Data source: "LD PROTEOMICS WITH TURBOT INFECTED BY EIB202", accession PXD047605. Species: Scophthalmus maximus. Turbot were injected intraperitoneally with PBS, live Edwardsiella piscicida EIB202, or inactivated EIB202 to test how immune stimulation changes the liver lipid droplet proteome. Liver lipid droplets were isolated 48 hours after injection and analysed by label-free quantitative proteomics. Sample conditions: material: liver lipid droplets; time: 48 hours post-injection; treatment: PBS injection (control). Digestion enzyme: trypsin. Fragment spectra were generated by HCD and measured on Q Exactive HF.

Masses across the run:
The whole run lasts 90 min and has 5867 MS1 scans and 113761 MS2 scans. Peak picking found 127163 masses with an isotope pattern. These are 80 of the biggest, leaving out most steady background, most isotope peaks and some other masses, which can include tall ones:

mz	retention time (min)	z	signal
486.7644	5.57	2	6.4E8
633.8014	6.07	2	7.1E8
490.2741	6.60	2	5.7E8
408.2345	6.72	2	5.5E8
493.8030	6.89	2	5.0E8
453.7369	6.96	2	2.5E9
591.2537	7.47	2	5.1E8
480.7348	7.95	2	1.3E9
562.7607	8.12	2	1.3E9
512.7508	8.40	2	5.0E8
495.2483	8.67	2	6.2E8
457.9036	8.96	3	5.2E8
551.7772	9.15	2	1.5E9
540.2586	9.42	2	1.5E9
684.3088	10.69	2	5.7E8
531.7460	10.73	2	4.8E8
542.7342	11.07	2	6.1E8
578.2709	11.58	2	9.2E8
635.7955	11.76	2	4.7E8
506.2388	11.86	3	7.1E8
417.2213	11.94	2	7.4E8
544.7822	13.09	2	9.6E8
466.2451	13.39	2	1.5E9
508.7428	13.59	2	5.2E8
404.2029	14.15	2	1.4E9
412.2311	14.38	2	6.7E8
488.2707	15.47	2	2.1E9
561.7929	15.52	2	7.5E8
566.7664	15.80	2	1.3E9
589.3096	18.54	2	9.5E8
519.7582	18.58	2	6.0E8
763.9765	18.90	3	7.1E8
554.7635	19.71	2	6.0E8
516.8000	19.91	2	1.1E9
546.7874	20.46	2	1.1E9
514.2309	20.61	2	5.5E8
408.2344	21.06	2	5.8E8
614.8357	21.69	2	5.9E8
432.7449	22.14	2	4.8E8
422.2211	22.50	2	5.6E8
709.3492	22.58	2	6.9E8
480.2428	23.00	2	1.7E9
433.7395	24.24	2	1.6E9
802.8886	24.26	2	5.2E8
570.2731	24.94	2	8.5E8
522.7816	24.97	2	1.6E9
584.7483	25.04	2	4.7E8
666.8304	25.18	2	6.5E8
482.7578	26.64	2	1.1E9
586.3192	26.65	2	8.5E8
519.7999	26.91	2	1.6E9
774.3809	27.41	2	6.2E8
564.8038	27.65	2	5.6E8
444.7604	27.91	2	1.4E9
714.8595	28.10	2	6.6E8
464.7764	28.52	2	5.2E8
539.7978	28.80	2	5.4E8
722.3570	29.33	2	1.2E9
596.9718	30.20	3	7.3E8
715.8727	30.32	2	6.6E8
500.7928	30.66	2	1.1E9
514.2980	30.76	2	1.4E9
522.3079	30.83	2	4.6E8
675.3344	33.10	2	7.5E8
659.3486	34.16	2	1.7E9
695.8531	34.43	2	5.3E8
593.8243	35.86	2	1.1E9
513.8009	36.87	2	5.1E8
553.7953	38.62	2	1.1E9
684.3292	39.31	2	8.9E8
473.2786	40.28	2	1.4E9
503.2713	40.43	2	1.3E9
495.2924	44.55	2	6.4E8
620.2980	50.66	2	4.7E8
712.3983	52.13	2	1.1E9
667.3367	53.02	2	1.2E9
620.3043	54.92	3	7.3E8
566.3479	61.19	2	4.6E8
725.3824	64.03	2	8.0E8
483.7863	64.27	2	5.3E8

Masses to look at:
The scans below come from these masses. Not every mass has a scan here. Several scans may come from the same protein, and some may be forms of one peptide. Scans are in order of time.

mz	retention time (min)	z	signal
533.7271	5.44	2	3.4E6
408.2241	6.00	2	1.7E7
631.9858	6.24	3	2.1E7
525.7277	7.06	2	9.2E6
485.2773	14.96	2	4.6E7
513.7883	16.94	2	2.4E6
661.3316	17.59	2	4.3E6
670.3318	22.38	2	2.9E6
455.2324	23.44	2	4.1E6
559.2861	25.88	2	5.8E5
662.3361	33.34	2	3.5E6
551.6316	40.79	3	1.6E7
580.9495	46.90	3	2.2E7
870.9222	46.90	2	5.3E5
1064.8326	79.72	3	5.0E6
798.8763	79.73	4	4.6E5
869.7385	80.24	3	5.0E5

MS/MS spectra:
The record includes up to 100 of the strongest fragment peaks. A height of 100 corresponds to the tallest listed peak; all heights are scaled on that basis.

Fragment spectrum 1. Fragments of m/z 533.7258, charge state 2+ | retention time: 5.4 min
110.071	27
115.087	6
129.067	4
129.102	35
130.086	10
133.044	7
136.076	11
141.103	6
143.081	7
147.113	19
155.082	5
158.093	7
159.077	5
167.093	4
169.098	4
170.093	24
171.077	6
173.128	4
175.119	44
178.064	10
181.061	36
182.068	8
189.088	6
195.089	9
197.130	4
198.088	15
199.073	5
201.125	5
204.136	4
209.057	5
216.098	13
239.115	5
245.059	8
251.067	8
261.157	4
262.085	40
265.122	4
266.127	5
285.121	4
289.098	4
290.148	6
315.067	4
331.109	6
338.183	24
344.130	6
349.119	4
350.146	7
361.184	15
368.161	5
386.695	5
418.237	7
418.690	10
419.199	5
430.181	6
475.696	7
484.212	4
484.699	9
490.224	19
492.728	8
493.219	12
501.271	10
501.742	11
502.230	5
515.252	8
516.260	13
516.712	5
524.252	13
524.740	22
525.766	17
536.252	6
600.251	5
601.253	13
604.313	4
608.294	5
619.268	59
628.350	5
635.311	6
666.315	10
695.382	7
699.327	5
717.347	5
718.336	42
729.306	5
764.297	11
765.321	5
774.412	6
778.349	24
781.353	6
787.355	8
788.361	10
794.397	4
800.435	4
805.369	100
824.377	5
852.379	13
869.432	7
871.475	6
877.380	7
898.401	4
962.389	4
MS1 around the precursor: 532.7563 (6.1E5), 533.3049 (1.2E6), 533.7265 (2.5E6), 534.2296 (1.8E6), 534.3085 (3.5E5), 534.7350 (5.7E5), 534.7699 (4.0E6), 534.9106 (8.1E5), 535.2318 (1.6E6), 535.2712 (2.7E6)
Peak labels:
- y7, 805.369
- y5, 619.268
- y1, 175.119
- y6, 718.336
- b2, 262.085
- y4, 490.224
- y3, 361.184
- b2-64, 198.088
- y5-18, 601.253
- y7-18, 787.355
- b2-17, 245.059
- y1-17, 158.093
- b3-18, 331.109
- y2, 290.148
- b3-64, 285.121
- b3, 349.119
ID: NM[+15.9949]SVEEADR (confident, 99%)

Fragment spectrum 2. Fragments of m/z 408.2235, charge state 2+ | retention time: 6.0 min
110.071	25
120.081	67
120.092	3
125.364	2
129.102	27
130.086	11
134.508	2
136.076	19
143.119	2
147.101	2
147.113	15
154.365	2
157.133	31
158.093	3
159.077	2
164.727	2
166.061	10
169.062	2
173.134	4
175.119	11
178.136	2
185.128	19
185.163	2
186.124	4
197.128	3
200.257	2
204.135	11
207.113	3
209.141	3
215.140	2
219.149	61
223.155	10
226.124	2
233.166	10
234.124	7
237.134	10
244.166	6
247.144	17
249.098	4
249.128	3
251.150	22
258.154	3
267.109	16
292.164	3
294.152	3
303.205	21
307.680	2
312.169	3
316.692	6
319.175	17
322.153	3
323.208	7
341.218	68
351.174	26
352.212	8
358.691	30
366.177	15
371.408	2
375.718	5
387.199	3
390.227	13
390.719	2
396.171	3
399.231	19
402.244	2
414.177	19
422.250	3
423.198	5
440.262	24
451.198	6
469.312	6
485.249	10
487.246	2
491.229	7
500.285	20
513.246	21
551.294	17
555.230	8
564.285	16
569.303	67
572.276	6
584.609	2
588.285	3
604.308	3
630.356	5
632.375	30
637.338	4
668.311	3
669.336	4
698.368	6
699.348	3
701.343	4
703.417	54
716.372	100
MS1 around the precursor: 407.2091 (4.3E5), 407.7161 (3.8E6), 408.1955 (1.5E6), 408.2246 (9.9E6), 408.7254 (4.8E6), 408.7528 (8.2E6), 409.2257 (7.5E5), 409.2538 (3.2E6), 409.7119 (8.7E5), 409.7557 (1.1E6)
Peak labels:
- y6, 716.372
- y5, 569.303
- imm F, 120.081
- a2, 219.149
- y6^2, 358.691
- y1-18, 129.102
- imm H, 110.071
- y4, 440.262
- b4, 513.246
- y3, 303.205
- int. FEH, 414.177
- y5-18, 551.294
- b2, 247.144
- int. EH, 267.109
- int. EHV, 366.177
- y1, 147.113
- y2, 204.135
- y1-17, 130.086
- a4, 485.249
- int. HV, 237.134
- y6-18, 698.368
- int. EHVG, 423.198
- int. EH-18, 249.098
- y2-18, 186.124
- b6, 669.336
- y4-18, 422.250
- y6-17, 699.348
- int. HV-28, 209.141
ID: VFEHVGK (confident, 99%)

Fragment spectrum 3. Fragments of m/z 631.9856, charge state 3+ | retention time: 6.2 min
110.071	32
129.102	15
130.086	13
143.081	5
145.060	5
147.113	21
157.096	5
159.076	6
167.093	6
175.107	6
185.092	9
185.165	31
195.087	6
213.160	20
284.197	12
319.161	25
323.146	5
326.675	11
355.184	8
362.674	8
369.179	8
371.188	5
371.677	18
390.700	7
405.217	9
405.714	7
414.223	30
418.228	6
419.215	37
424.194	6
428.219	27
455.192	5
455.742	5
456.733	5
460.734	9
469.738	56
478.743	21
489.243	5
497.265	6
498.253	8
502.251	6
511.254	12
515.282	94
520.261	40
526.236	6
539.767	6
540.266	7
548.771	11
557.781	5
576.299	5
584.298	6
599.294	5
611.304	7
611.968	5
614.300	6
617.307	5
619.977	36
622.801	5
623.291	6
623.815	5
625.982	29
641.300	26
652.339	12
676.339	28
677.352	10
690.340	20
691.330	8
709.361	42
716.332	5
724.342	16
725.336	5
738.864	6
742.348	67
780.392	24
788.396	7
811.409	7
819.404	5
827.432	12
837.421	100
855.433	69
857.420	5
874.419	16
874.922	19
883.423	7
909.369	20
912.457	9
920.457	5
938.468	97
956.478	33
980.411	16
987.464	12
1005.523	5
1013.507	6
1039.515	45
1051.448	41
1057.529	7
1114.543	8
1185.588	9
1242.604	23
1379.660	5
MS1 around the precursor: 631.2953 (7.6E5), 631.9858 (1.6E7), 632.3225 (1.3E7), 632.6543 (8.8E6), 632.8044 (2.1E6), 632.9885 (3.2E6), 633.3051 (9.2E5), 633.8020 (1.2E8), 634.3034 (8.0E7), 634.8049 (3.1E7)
Peak labels:
- y9, 837.421
- y10, 938.468
- y5, 515.282
- b8, 855.433
- b7, 742.348
- y10^2, 469.738
- y11, 1039.515
- y7, 709.361
- y11^2, 520.261
- y9^2, 419.215
- b9, 956.478
- imm H, 110.071
- p-18^3, 625.982
- b8^2, 428.219
- b6, 641.300
- y3, 319.161
- y8, 780.392
- b13, 1242.604
- y1, 147.113
- b9^2, 478.743
- b14^2, 690.340
- b18^2 iso1, 874.922
- b7^2, 371.677
- b18^2, 874.419
- b7-18, 724.342
- y1-18, 129.102
- y1-17, 130.086
- y6, 652.339
- a8, 827.432
- y11-18^2, 511.254
- b11-18^2, 548.771
- y6^2, 326.675
- y10-18^2, 460.734
- b12, 1185.588
- b7-18^2, 362.674
- int. PVGD, 369.179
- y7^2, 355.184
- y5-17, 498.253
- b11, 1114.543
- b10, 1057.529
- y8^2, 390.700
- y16^2, 811.409
- b16^2, 788.396
- y4, 418.228
- int. TG, 159.076
- b12-18^2, 584.298
- y5-18, 497.265
- int. GH, 195.087
- b6-18, 623.291
- b15^2, 738.864
- int. GH-28, 167.093
- int. GAGH, 323.146
- b11^2, 557.781
- b2, 145.060
- int. VG, 157.096
- y10-18, 920.457
- y9-18, 819.404
- b14, 1379.660
ID: GSQRPDTLTTGAGHPVGDK (confident, 99%)

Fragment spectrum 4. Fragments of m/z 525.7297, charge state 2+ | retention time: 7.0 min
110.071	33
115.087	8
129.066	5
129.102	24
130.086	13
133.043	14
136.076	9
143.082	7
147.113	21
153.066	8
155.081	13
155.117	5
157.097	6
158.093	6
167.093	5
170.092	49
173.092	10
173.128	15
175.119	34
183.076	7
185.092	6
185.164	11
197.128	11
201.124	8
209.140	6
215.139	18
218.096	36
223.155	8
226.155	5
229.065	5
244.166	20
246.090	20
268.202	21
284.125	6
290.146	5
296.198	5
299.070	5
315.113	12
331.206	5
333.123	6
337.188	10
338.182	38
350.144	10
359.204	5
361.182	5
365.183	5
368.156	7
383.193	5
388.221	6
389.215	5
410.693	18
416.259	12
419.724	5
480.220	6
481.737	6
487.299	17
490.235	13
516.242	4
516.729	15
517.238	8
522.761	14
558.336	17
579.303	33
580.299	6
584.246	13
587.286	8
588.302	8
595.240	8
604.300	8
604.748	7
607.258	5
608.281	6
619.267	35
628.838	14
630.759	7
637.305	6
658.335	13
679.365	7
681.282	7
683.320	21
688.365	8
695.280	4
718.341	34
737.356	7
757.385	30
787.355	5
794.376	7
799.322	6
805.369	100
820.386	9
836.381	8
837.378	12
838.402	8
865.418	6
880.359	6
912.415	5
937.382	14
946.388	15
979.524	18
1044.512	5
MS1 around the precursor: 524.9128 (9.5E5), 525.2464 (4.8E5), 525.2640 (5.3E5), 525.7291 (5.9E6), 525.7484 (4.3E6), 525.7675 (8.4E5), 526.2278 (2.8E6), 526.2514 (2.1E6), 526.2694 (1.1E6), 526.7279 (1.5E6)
Relative to scan 1, the neutral mass is about 15.99 Da lighter. Recurring here: that scan's y1, y2, y3, y5, y6 and y7. Shifted by that mass: that scan's b2 to 246.090, b3 to 333.123.
Peak labels:
- y7, 805.369
- a2, 218.096
- y5, 619.267
- y1, 175.119
- y6, 718.341
- b2, 246.090
- p-18^2, 516.729
- b3-18, 315.113
- b3, 333.123
- y1-17, 158.093
- b2-17, 229.065
- y3, 361.182
- y7-18, 787.355
- y2, 290.146
ID: NMSVEEADR (confident, 99%)

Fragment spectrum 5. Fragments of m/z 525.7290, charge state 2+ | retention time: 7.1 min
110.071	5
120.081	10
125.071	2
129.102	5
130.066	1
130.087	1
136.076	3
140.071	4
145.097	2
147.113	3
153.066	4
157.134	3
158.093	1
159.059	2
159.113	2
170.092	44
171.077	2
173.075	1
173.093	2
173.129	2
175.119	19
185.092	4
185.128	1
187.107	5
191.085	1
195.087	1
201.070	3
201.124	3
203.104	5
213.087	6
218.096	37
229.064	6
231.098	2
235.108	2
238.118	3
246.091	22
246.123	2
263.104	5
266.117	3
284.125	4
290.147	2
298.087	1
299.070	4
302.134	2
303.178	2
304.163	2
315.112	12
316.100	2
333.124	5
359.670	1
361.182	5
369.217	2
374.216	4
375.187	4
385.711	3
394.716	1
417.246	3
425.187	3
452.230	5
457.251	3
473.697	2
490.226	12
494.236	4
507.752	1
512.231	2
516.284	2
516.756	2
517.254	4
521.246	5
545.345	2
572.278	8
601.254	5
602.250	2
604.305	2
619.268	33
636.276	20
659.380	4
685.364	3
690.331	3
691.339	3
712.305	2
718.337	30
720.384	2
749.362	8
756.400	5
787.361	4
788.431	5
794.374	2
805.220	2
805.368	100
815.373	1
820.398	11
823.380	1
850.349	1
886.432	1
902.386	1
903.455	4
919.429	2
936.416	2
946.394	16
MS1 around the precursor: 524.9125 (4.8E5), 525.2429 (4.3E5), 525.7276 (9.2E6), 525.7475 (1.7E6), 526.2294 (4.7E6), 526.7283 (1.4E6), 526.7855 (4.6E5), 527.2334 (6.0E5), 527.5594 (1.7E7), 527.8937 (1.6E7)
The same precursor as scan 4 and at about the same time. The peaks in common include that scan's b2, b3, y1, y2, y3, y5, y6 and y7.
Peak labels:
- y7, 805.368
- a2, 218.096
- y5, 619.268
- y6, 718.337
- b2, 246.091
- y1, 175.119
- b3-18, 315.112
- y4, 490.226
- b2-17, 229.064
- y5-18, 601.254
- b3, 333.124
- y3, 361.182
- int. SV, 187.107
- y7-18, 787.361
- y8, 936.416
- y2, 290.147
- b3-17, 316.100
- int. SV-28, 159.113
- y6^2, 359.670
- y1-17, 158.093
ID: NMSVEEADR (confident, 99%)
Another precursor seems to contribute: ETALDM[+15.9949]AQR [z=2] - b2 231.098, b3 302.134, y2 303.178, y3 374.216, y5 636.276, y6 749.362, y7 820.398

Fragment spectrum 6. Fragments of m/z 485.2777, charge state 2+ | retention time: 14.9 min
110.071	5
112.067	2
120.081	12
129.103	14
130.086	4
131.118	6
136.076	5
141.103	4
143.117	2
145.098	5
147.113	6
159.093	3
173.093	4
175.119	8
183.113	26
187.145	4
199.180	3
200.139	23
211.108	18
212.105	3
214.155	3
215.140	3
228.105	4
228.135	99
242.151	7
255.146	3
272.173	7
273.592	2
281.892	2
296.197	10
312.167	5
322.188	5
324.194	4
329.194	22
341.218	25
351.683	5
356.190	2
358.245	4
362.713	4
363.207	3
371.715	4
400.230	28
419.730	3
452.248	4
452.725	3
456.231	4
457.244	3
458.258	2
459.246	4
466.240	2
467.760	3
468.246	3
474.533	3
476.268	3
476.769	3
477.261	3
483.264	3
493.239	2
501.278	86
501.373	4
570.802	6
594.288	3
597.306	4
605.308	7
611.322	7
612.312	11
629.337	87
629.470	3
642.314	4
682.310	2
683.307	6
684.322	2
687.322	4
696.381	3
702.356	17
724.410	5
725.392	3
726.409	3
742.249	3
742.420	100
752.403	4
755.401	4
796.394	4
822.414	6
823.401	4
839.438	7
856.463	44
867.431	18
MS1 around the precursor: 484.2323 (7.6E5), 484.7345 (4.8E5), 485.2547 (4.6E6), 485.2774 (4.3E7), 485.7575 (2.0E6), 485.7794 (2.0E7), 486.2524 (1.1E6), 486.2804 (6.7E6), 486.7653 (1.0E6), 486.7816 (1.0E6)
Peak labels:
- y7, 742.420
- b2, 228.135
- y6, 629.337
- y5, 501.278
- y8, 856.463
- y4, 400.230
- b3, 341.218
- a2, 200.139
- y3, 329.194
- b2-17, 211.108
- y6-17, 612.312
- y1, 175.119
- y6-18, 611.322
- int. LQ, 242.151
- y8-17, 839.438
- y2, 272.173
- int. TA-28, 145.098
- y7-18, 724.410
- y3-17, 312.167
- y7-18^2, 362.713
- b3-17, 324.194
- int. TA, 173.093
- b4-17, 452.248
- y7^2, 371.715
- int. NLQT, 457.244
- y5-18, 483.264
- p-17^2, 476.769
- y7-17, 725.392
- p-18^2, 476.268
- y8-18^2, 419.730
- y2-17, 255.146
- int. LQ-28, 214.155
- int. NLQ, 356.190
ID: LNLQTAGPR (confident, 99%)

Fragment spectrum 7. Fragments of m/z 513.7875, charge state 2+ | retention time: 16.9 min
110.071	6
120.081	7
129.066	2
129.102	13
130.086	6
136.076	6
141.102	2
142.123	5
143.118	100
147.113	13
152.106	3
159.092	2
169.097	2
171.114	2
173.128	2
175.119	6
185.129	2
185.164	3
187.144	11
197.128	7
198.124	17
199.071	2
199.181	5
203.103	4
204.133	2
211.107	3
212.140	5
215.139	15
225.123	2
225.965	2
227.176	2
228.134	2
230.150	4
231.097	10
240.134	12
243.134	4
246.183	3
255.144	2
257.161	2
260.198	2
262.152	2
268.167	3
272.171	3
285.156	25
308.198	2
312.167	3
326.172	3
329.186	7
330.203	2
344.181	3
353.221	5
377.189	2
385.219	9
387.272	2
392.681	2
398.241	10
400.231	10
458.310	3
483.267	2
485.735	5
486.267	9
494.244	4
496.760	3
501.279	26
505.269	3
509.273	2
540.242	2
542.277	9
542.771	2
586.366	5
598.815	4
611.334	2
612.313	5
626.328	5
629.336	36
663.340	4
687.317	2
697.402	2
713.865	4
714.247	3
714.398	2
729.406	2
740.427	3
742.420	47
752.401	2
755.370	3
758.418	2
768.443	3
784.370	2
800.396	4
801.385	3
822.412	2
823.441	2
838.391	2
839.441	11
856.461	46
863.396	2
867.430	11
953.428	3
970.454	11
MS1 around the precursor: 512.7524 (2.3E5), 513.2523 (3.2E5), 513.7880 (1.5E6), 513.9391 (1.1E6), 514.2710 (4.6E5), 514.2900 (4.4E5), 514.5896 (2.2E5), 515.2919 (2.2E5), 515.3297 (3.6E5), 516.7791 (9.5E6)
Compared with scan 6, the neutral mass is about 57.02 Da heavier. Recurring here: that scan's y1, y2, y4, y5, y6, y7 and y8. Moved by the same mass: that scan's b2 to 285.156, b3 to 398.241.
Peak labels:
- a1, 143.118
- y7, 742.420
- y8, 856.461
- y6, 629.336
- y5, 501.279
- b2, 285.156
- y8-17, 839.441
- y4, 400.231
- b3, 398.241
- y1, 175.119
- y6-17, 612.313
- y3-17, 312.167
- y2, 272.171
- int. NL, 228.134
- a2, 257.161
- int. AG, 129.066
- b1, 171.114
- y5-18, 483.267
- y2-17, 255.144
- b4-17, 509.273
ID: [+57.0215]-LNLQTAGPR (probable, 85%)

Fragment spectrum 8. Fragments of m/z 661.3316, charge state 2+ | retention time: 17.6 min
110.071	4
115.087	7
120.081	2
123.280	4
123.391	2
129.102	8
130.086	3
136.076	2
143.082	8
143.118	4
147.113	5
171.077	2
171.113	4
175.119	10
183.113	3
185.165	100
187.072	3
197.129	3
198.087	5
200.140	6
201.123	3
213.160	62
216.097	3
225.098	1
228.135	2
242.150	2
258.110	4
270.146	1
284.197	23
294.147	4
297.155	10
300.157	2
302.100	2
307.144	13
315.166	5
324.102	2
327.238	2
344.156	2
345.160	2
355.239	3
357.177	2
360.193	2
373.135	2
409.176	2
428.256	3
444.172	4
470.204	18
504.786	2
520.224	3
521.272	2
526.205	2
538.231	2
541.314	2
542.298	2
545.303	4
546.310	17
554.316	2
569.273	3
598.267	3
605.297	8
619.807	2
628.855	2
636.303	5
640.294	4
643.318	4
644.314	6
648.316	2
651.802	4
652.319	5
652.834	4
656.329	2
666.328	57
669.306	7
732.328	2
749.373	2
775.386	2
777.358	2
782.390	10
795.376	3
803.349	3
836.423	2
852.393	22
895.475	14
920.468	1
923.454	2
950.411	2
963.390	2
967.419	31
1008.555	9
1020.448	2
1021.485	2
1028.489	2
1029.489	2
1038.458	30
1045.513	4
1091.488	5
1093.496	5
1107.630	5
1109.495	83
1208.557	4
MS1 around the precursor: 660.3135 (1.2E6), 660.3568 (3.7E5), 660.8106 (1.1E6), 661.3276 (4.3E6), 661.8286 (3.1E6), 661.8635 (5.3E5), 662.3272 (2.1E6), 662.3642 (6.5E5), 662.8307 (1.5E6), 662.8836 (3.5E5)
Peak labels:
- a2, 185.165
- y10, 1109.495
- b2, 213.160
- y5, 666.328
- y8, 967.419
- y9, 1038.458
- b3, 284.197
- y7, 852.393
- y3, 470.204
- y2, 307.144
- int. AA, 143.082
- y1-18, 129.102
- int. AA-28, 115.087
- y1, 147.113
- y10-18, 1091.488
- p-18^2, 652.319
- y11, 1208.557
- int. VA, 171.113
- int. AAD, 258.110
- int. VA-28, 143.118
- int. PVYC[+57.0215], 520.224
- y1-17, 130.086
- y6, 795.376
- b4, 355.239
- int. AD, 187.072
- y4, 569.273
- int. PV, 197.129
- int. DGE, 302.100
- int. PVY, 360.193
- int. VAA, 242.150
- int. ADGE, 373.135
- imm Y, 136.076
- int. YC[+57.0215], 324.102
- int. VAAD, 357.177
- b7, 656.329
- y6-18, 777.358
- y9-18, 1020.448
- a4, 327.238
ID: LVAADGEPVYC[+57.0215]K (probable, 90%)

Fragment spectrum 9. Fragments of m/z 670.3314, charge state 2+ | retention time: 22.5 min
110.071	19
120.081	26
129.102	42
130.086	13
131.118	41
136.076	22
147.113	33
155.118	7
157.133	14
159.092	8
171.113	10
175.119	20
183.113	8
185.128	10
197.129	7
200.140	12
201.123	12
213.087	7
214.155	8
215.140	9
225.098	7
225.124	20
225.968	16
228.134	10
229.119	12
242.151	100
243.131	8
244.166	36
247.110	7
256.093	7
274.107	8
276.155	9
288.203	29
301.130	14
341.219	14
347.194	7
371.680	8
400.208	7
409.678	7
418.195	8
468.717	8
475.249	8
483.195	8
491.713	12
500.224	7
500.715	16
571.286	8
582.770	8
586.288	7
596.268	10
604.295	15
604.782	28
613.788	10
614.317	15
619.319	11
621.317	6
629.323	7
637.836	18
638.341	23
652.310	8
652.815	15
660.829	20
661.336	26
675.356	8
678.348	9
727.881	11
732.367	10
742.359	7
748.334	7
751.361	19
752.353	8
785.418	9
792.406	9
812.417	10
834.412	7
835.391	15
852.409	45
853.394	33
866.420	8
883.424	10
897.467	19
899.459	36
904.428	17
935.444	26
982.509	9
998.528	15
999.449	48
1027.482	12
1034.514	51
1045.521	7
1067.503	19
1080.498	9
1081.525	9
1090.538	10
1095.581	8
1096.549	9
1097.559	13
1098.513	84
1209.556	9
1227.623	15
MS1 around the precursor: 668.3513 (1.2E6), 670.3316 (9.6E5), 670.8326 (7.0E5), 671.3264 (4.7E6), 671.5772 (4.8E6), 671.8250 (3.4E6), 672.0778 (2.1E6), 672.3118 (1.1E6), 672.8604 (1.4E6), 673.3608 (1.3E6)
Peak labels:
- b2, 242.151
- y9, 1098.513
- y9-64, 1034.514
- y8, 999.449
- y7, 852.409
- y1-18, 129.102
- y1, 147.113
- y10-18^2, 604.782
- imm F, 120.081
- y8-64, 935.444
- p-18^2, 661.336
- b2-17, 225.124
- y6, 751.361
- y7-17, 835.391
- y5, 604.295
- b3, 341.219
- y1-17, 130.086
- y8-17^2, 491.713
- y10^2, 613.788
- y9-18, 1080.498
- y10-17, 1209.556
- y2, 276.155
- b5-18, 571.286
- a2, 214.155
- y7-17^2, 418.195
- y4, 475.249
- y3, 347.194
- y5-18, 586.288
- y8^2, 500.224
- y7-18, 834.412
ID: IQVM[+15.9949]TFEQAEK (confident, 99%)

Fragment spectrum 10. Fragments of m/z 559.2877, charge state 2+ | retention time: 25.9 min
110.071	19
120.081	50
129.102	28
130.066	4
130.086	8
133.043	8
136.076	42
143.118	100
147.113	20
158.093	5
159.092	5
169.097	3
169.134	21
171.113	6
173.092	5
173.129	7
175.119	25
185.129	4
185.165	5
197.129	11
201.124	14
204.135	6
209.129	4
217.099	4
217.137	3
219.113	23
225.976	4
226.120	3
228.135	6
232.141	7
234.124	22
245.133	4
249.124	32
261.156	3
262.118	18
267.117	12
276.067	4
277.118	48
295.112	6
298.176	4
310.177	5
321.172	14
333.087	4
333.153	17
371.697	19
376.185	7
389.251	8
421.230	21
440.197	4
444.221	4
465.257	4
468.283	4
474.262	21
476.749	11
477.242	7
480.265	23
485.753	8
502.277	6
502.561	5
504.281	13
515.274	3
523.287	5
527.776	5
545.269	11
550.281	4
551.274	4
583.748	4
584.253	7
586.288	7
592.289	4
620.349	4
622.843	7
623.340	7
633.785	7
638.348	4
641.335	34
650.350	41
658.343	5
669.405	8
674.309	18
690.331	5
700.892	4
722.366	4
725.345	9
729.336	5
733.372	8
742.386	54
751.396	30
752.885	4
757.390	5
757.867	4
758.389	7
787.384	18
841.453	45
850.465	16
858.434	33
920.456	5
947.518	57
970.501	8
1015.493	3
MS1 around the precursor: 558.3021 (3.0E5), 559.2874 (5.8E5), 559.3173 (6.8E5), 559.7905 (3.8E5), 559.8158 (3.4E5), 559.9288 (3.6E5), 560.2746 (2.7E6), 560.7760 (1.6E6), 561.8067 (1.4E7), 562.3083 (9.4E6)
Peak labels:
- y6, 742.386
- imm F, 120.081
- b2, 277.118
- y7, 841.453
- y5, 641.335
- a2, 249.124
- y1, 175.119
- y7^2, 421.230
- y6^2, 371.697
- imm H, 110.071
- y5^2, 321.172
- y4, 504.281
- y8-18^2, 476.749
- y8, 970.501
- y8^2, 485.753
- y3, 389.251
- b4, 477.242
- b3, 376.185
- y1-17, 158.093
- p-18^2, 550.281
ID: FEVTHDITR (confident, 99%)

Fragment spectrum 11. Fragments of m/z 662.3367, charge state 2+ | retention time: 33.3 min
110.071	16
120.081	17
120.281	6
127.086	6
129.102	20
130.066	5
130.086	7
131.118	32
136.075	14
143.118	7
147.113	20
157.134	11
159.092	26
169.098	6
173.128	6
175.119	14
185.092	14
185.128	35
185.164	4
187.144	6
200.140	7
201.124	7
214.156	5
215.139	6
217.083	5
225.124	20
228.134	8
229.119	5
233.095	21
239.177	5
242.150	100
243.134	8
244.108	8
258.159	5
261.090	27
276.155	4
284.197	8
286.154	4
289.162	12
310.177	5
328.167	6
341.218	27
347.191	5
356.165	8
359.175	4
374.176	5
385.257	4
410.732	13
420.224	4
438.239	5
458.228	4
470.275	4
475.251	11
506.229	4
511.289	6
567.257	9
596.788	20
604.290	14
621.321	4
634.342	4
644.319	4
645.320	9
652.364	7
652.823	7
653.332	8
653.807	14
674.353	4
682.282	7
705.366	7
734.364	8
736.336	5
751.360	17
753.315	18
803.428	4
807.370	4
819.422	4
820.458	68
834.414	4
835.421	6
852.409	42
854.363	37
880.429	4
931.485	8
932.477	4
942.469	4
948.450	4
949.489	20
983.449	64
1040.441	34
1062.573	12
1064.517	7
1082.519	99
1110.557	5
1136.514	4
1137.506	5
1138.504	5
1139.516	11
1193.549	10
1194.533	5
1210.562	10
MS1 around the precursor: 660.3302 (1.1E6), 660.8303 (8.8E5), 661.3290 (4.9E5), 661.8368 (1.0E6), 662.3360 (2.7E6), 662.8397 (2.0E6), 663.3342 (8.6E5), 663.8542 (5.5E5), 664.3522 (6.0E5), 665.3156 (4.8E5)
Against scan 9, this peptide measures about 15.99 Da lighter. The peaks in common include that scan's b3, y1, y2, y3, y4, y5, y6 and y7. Moved by the same mass: scan 9's y8 to 983.449, y9 to 1082.519.
Peak labels:
- b2, 242.150
- y9, 1082.519
- y8, 983.449
- y7, 852.409
- b3, 341.218
- b2-17, 225.124
- y1-18, 129.102
- y10-18^2, 596.788
- y1, 147.113
- imm F, 120.081
- y6, 751.360
- y5, 604.290
- y4, 475.251
- y10-17, 1193.549
- p-18^2, 653.332
- y9-18, 1064.517
- y1-17, 130.086
- a2, 214.156
- y3, 347.191
- y4-17, 458.228
- y2, 276.155
- int. QVM, 359.175
ID: IQVMTFEQAEK (confident, 99%)

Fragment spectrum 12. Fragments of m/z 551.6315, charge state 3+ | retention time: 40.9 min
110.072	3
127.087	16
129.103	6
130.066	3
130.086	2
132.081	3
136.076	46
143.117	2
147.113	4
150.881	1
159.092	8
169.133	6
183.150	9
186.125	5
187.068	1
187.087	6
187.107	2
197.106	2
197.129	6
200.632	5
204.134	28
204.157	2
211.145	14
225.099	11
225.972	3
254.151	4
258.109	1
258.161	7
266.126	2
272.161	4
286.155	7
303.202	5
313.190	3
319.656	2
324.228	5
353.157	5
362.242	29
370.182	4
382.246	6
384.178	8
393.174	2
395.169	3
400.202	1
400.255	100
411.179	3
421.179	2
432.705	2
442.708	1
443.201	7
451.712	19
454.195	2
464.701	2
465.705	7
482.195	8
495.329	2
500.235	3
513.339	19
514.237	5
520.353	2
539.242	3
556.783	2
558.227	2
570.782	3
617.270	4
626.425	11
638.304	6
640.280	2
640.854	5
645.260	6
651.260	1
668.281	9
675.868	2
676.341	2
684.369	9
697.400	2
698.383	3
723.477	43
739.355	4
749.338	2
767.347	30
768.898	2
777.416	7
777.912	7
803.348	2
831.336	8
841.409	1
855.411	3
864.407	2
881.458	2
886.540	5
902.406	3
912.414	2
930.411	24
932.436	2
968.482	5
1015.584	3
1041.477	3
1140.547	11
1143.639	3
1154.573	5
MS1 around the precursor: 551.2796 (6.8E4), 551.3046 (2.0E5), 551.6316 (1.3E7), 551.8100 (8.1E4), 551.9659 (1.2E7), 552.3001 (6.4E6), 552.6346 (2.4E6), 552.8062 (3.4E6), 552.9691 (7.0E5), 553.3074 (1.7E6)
Peak labels:
- y4, 400.255
- imm Y, 136.076
- y7, 723.477
- b6, 767.347
- y7^2, 362.242
- y2, 204.134
- b7, 930.411
- y5, 513.339
- int. PL, 211.145
- b9, 1140.547
- y6, 626.425
- int. SH, 225.099
- int. PL-28, 183.150
- y12^2, 684.369
- imm W, 159.092
- b6^2, 384.178
- a2, 258.161
- y13^2 iso1, 777.912
- b2, 286.155
- y13^2, 777.416
- b7^2, 465.705
- y4-18, 382.246
- int. PV-28, 169.133
- b5, 638.304
- int. PV, 197.129
- y1-18, 129.103
- y4^2, 200.632
- b8^2, 514.237
- y3, 303.202
- y11^2, 640.854
- int. PLI, 324.228
- y8, 886.540
- int. SHQ, 353.157
- y2-18, 186.125
- int. PVG, 254.151
- y1, 147.113
- a6, 739.355
- imm H, 110.072
- y9, 1015.584
- y10, 1143.639
- int. WSH, 411.179
- b9^2, 570.782
- int. HQE, 395.169
- y2-17, 187.107
- b5^2, 319.656
- y13-17^2, 768.898
- int. PLIPV, 520.353
- y1-17, 130.086
- int. HQEY, 558.227
- int. HQ, 266.126
- b6-18, 749.338
- int. QE, 258.109
ID: VWSHQEYPLIPVGK (confident, 99%)

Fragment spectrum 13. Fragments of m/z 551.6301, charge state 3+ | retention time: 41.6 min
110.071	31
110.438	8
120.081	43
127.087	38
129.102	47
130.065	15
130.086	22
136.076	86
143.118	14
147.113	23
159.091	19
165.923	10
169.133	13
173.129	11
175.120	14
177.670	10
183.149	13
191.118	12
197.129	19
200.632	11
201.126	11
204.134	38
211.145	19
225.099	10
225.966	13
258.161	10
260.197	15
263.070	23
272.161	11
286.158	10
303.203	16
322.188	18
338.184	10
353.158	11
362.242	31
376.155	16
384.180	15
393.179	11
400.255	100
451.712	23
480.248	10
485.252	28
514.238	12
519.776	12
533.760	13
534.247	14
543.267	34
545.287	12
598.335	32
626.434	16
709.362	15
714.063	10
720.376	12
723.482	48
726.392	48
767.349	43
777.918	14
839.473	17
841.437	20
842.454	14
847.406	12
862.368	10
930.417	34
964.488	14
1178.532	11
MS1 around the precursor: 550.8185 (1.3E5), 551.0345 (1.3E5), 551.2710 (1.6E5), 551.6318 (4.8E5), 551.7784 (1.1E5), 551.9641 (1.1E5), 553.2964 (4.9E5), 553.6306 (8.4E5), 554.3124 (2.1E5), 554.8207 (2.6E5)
The same precursor as scan 12. Recurring here: that scan's y1, y2, y3, y4, y4^2, y6, y7 and y7^2.
Peak labels:
- y4, 400.255
- imm Y, 136.076
- y7, 723.482
- y1-18, 129.102
- b6, 767.349
- y2, 204.134
- b7, 930.417
- imm H, 110.071
- y7^2, 362.242
- y1, 147.113
- y1-17, 130.086
- int. PV, 197.129
- int. PL, 211.145
- imm W, 159.091
- y6, 626.434
- y3, 303.203
- b6^2, 384.180
- int. PL-28, 183.149
- int. PV-28, 169.133
- b8^2, 514.238
- y4^2, 200.632
- int. SHQ, 353.158
- int. SH, 225.099
- b2, 286.158
- a2, 258.161
ID: VWSHQEYPLIPVGK (confident, 99%)

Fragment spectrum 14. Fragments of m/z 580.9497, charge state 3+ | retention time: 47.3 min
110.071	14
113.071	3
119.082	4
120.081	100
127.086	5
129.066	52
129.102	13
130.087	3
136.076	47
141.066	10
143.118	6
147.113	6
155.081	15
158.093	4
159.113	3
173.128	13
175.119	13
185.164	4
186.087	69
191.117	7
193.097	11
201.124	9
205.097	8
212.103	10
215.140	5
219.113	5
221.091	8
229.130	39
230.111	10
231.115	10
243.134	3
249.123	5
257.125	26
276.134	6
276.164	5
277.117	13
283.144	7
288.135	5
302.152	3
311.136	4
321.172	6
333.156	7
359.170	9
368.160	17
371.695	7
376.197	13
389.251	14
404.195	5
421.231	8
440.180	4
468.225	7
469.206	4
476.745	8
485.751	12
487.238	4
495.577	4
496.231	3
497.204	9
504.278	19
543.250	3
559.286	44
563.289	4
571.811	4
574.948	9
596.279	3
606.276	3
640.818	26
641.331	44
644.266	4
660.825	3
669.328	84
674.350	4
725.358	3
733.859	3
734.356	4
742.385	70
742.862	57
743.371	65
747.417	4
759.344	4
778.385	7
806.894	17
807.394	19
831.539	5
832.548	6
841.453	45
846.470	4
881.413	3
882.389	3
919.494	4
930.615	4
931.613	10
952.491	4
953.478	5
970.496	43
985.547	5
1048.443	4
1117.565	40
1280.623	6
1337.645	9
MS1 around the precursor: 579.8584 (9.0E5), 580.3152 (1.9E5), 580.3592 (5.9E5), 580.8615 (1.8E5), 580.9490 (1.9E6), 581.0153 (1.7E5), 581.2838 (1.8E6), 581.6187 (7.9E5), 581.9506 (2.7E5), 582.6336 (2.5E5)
Against scan 10, the neutral mass is about 623.27 Da heavier. Recurring here: scan 10's y5, y5^2, y6, y6^2, y7, y7^2, y8 and y8^2.
Peak labels:
- imm F, 120.081
- y11^2, 669.328
- y6, 742.385
- b3, 186.087
- y12^2, 742.862
- b2, 129.066
- imm Y, 136.076
- y7, 841.453
- y9^2, 559.286
- y5, 641.331
- y8, 970.496
- y9, 1117.565
- a4, 229.130
- y10^2, 640.818
- b4, 257.125
- y14^2 iso1, 807.394
- y4, 504.278
- int. FGY, 368.160
- y14^2, 806.894
- imm H, 110.071
- y3, 389.251
- y1, 175.119
- int. FE, 277.117
- int. VT-28, 173.128
- a5, 376.197
- y8^2, 485.751
- int. GY-28, 193.097
- int. GYFE, 497.204
- p-18^3, 574.948
- int. VT, 201.124
- y11, 1337.645
- y7^2, 421.231
- int. FG, 205.097
- y8-18^2, 476.745
- int. GY, 221.091
- int. GAFG, 333.156
- int. AF-28, 191.117
- y6^2, 371.695
- y13^2, 778.385
- y5^2, 321.172
- y10, 1280.623
- int. GAF, 276.134
- y2, 276.164
- int. IT, 215.140
- int. FE-28, 249.123
- y8-17, 953.478
- b5, 404.195
- int. AF, 219.113
- a3, 158.093
- y12-17^2, 734.356
- y8-18, 952.491
- int. YFE, 440.180
- y6-17, 725.358
- y12-18^2, 733.859
ID: GAGAFGYFEVTHDITR (confident, 99%)

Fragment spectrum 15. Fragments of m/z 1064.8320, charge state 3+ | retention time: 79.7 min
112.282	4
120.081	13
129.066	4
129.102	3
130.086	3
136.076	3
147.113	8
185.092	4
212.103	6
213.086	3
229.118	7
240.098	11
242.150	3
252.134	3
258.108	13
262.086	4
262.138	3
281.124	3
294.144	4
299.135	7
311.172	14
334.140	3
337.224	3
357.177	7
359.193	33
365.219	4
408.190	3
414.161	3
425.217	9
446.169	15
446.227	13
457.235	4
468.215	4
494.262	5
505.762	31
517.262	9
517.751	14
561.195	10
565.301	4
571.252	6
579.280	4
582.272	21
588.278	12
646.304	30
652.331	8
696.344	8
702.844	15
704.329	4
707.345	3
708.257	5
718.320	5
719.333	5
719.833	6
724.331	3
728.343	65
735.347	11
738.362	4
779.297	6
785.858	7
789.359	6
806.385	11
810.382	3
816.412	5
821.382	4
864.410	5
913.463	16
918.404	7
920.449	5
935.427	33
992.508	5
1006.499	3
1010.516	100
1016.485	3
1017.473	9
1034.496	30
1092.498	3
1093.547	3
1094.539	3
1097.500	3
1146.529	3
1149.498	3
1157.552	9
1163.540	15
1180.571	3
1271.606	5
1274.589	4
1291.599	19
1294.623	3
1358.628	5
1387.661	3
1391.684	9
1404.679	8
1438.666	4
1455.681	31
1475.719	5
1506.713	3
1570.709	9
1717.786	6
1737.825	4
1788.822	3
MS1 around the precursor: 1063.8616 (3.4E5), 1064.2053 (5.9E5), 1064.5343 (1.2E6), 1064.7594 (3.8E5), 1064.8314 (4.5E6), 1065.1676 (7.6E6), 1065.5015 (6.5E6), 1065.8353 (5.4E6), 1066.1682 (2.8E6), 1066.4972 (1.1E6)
Peak labels:
- y10, 1010.516
- y14^2, 728.343
- y3, 359.193
- b8, 935.427
- y14, 1455.681
- y10^2, 505.762
- b9, 1034.496
- y6, 646.304
- b11, 1291.599
- y9, 913.463
- int. PSNM[+15.9949], 446.169
- b10, 1163.540
- b3, 311.172
- int. EQ, 258.108
- imm F, 120.081
- y4, 446.227
- b5, 588.278
- b6, 735.347
- b7, 806.385
- int. EQ-18, 240.098
- y5, 517.262
- y15, 1570.709
- y14-64, 1391.684
- y11, 1157.552
- b9-17, 1017.473
- b4, 425.217
- b12, 1404.679
- y14-64^2, 696.344
- y1, 147.113
- y15^2, 785.858
- int. VEQ, 357.177
- int. PSN, 299.135
- b8-17, 918.404
- int. EV, 229.118
- b7-17, 789.359
- b5-17, 571.252
- y14-17^2, 719.833
- b2, 212.103
- y16, 1717.786
- b13, 1475.719
- y14-18^2, 719.333
- y8, 816.412
- y10-18, 992.508
- y12, 1271.606
- y13, 1358.628
- b6-17, 718.320
- int. PPGIE, 494.262
- int. PS, 185.092
- b3-17, 294.144
- int. PPGIEA, 565.301
- b15, 1737.825
- int. PPGI, 365.219
- y14-17, 1438.666
- y11^2, 579.280
- int. NM[+15.9949], 262.086
- y9^2, 457.235
- y1-18, 129.102
- b4-17, 408.190
- int. AFD, 334.140
- a9, 1006.499
- int. QL, 242.150
- b9-18, 1016.485
- b12-17, 1387.661
- int. PSN-18, 281.124
- y15-64, 1506.713
- int. DPSN, 414.161
- y13-64, 1294.623
- y11-64, 1093.547
- int. DP, 213.086
- y2, 262.138
- y1-17, 130.086
- y17, 1788.822
- imm Y, 136.076
- int. PPG, 252.134
ID: NPVNYFAEVEQLAFDPSNM[+15.9949]PPGIEASPDK (confident, 99%)

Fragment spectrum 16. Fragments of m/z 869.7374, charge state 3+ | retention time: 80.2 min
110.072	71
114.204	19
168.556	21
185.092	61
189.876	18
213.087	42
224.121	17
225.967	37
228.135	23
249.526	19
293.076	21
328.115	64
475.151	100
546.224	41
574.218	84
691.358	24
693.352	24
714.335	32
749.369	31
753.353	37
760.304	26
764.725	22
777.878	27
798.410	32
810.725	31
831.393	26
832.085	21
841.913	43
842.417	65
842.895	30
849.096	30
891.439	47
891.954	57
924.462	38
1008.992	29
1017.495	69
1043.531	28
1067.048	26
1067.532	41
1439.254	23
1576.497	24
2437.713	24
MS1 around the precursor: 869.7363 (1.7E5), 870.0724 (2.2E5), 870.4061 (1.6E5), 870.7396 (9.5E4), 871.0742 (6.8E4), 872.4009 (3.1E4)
Peak labels:
- b4, 475.151
- b5, 574.218
- imm H, 110.072
- y16^2, 1017.495
- b3, 328.115
- a2, 185.092
- b2, 213.087
- a5, 546.224
- y15^2, 924.462
- y16-17^2, 1008.992
- y9, 1043.531
- y17^2, 1067.048
- b6, 760.304
- y20^3, 831.393
- y12-18^2, 691.358
- int. QV, 228.135
ID: DPDM[+15.9949]VWDFWSLRPESLHQVSF (probable, 90%)

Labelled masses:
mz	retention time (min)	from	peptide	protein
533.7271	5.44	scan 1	NM[+15.9949]SVEEADR	Catalase (A0A6A4T386)
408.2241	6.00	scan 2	VFEHVGK	Catalase (A0A6A4T386)
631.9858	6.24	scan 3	GSQRPDTLTTGAGHPVGDK	Catalase (A0A6A4T386)
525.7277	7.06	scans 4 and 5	NMSVEEADR	Catalase (A0A6A4T386)
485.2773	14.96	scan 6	LNLQTAGPR	Catalase (A0A6A4T386)
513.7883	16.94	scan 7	[+57.0215]-LNLQTAGPR	Catalase (A0A6A4T386)
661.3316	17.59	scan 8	LVAADGEPVYC[+57.0215]K	Catalase (A0A6A4T386)
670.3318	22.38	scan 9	IQVM[+15.9949]TFEQAEK	Catalase (A0A6A4T386)
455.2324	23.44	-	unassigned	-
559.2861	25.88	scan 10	FEVTHDITR	Catalase (A0A6A4T386)
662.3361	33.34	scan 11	IQVMTFEQAEK	Catalase (A0A6A4T386)
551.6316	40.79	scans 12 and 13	VWSHQEYPLIPVGK	Catalase (A0A6A4T386)
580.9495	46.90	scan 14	GAGAFGYFEVTHDITR	Catalase (A0A6A4T386)
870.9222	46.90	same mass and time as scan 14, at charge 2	GAGAFGYFEVTHDITR	Catalase (A0A6A4T386)
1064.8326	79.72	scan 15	NPVNYFAEVEQLAFDPSNM[+15.9949]PPGIEASPDK	Catalase (A0A6A4T386)
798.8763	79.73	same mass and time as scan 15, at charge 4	NPVNYFAEVEQLAFDPSNM[+15.9949]PPGIEASPDK	Catalase (A0A6A4T386)
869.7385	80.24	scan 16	DPDM[+15.9949]VWDFWSLRPESLHQVSF	Catalase (A0A6A4T386)

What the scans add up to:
- Scans 1, 2, 3, 4, 5, 6, 7, 8, 9, 10, 11, 12, 13, 14, 15 and 16: 11 peptides of Catalase (F2P81_006451, A0A6A4T386). These scans cover residues 20-47, 78-93, 99-105, 178-198, 222-233, 244-252, 281-291, 302-315 and 321-349 of its 548 residues.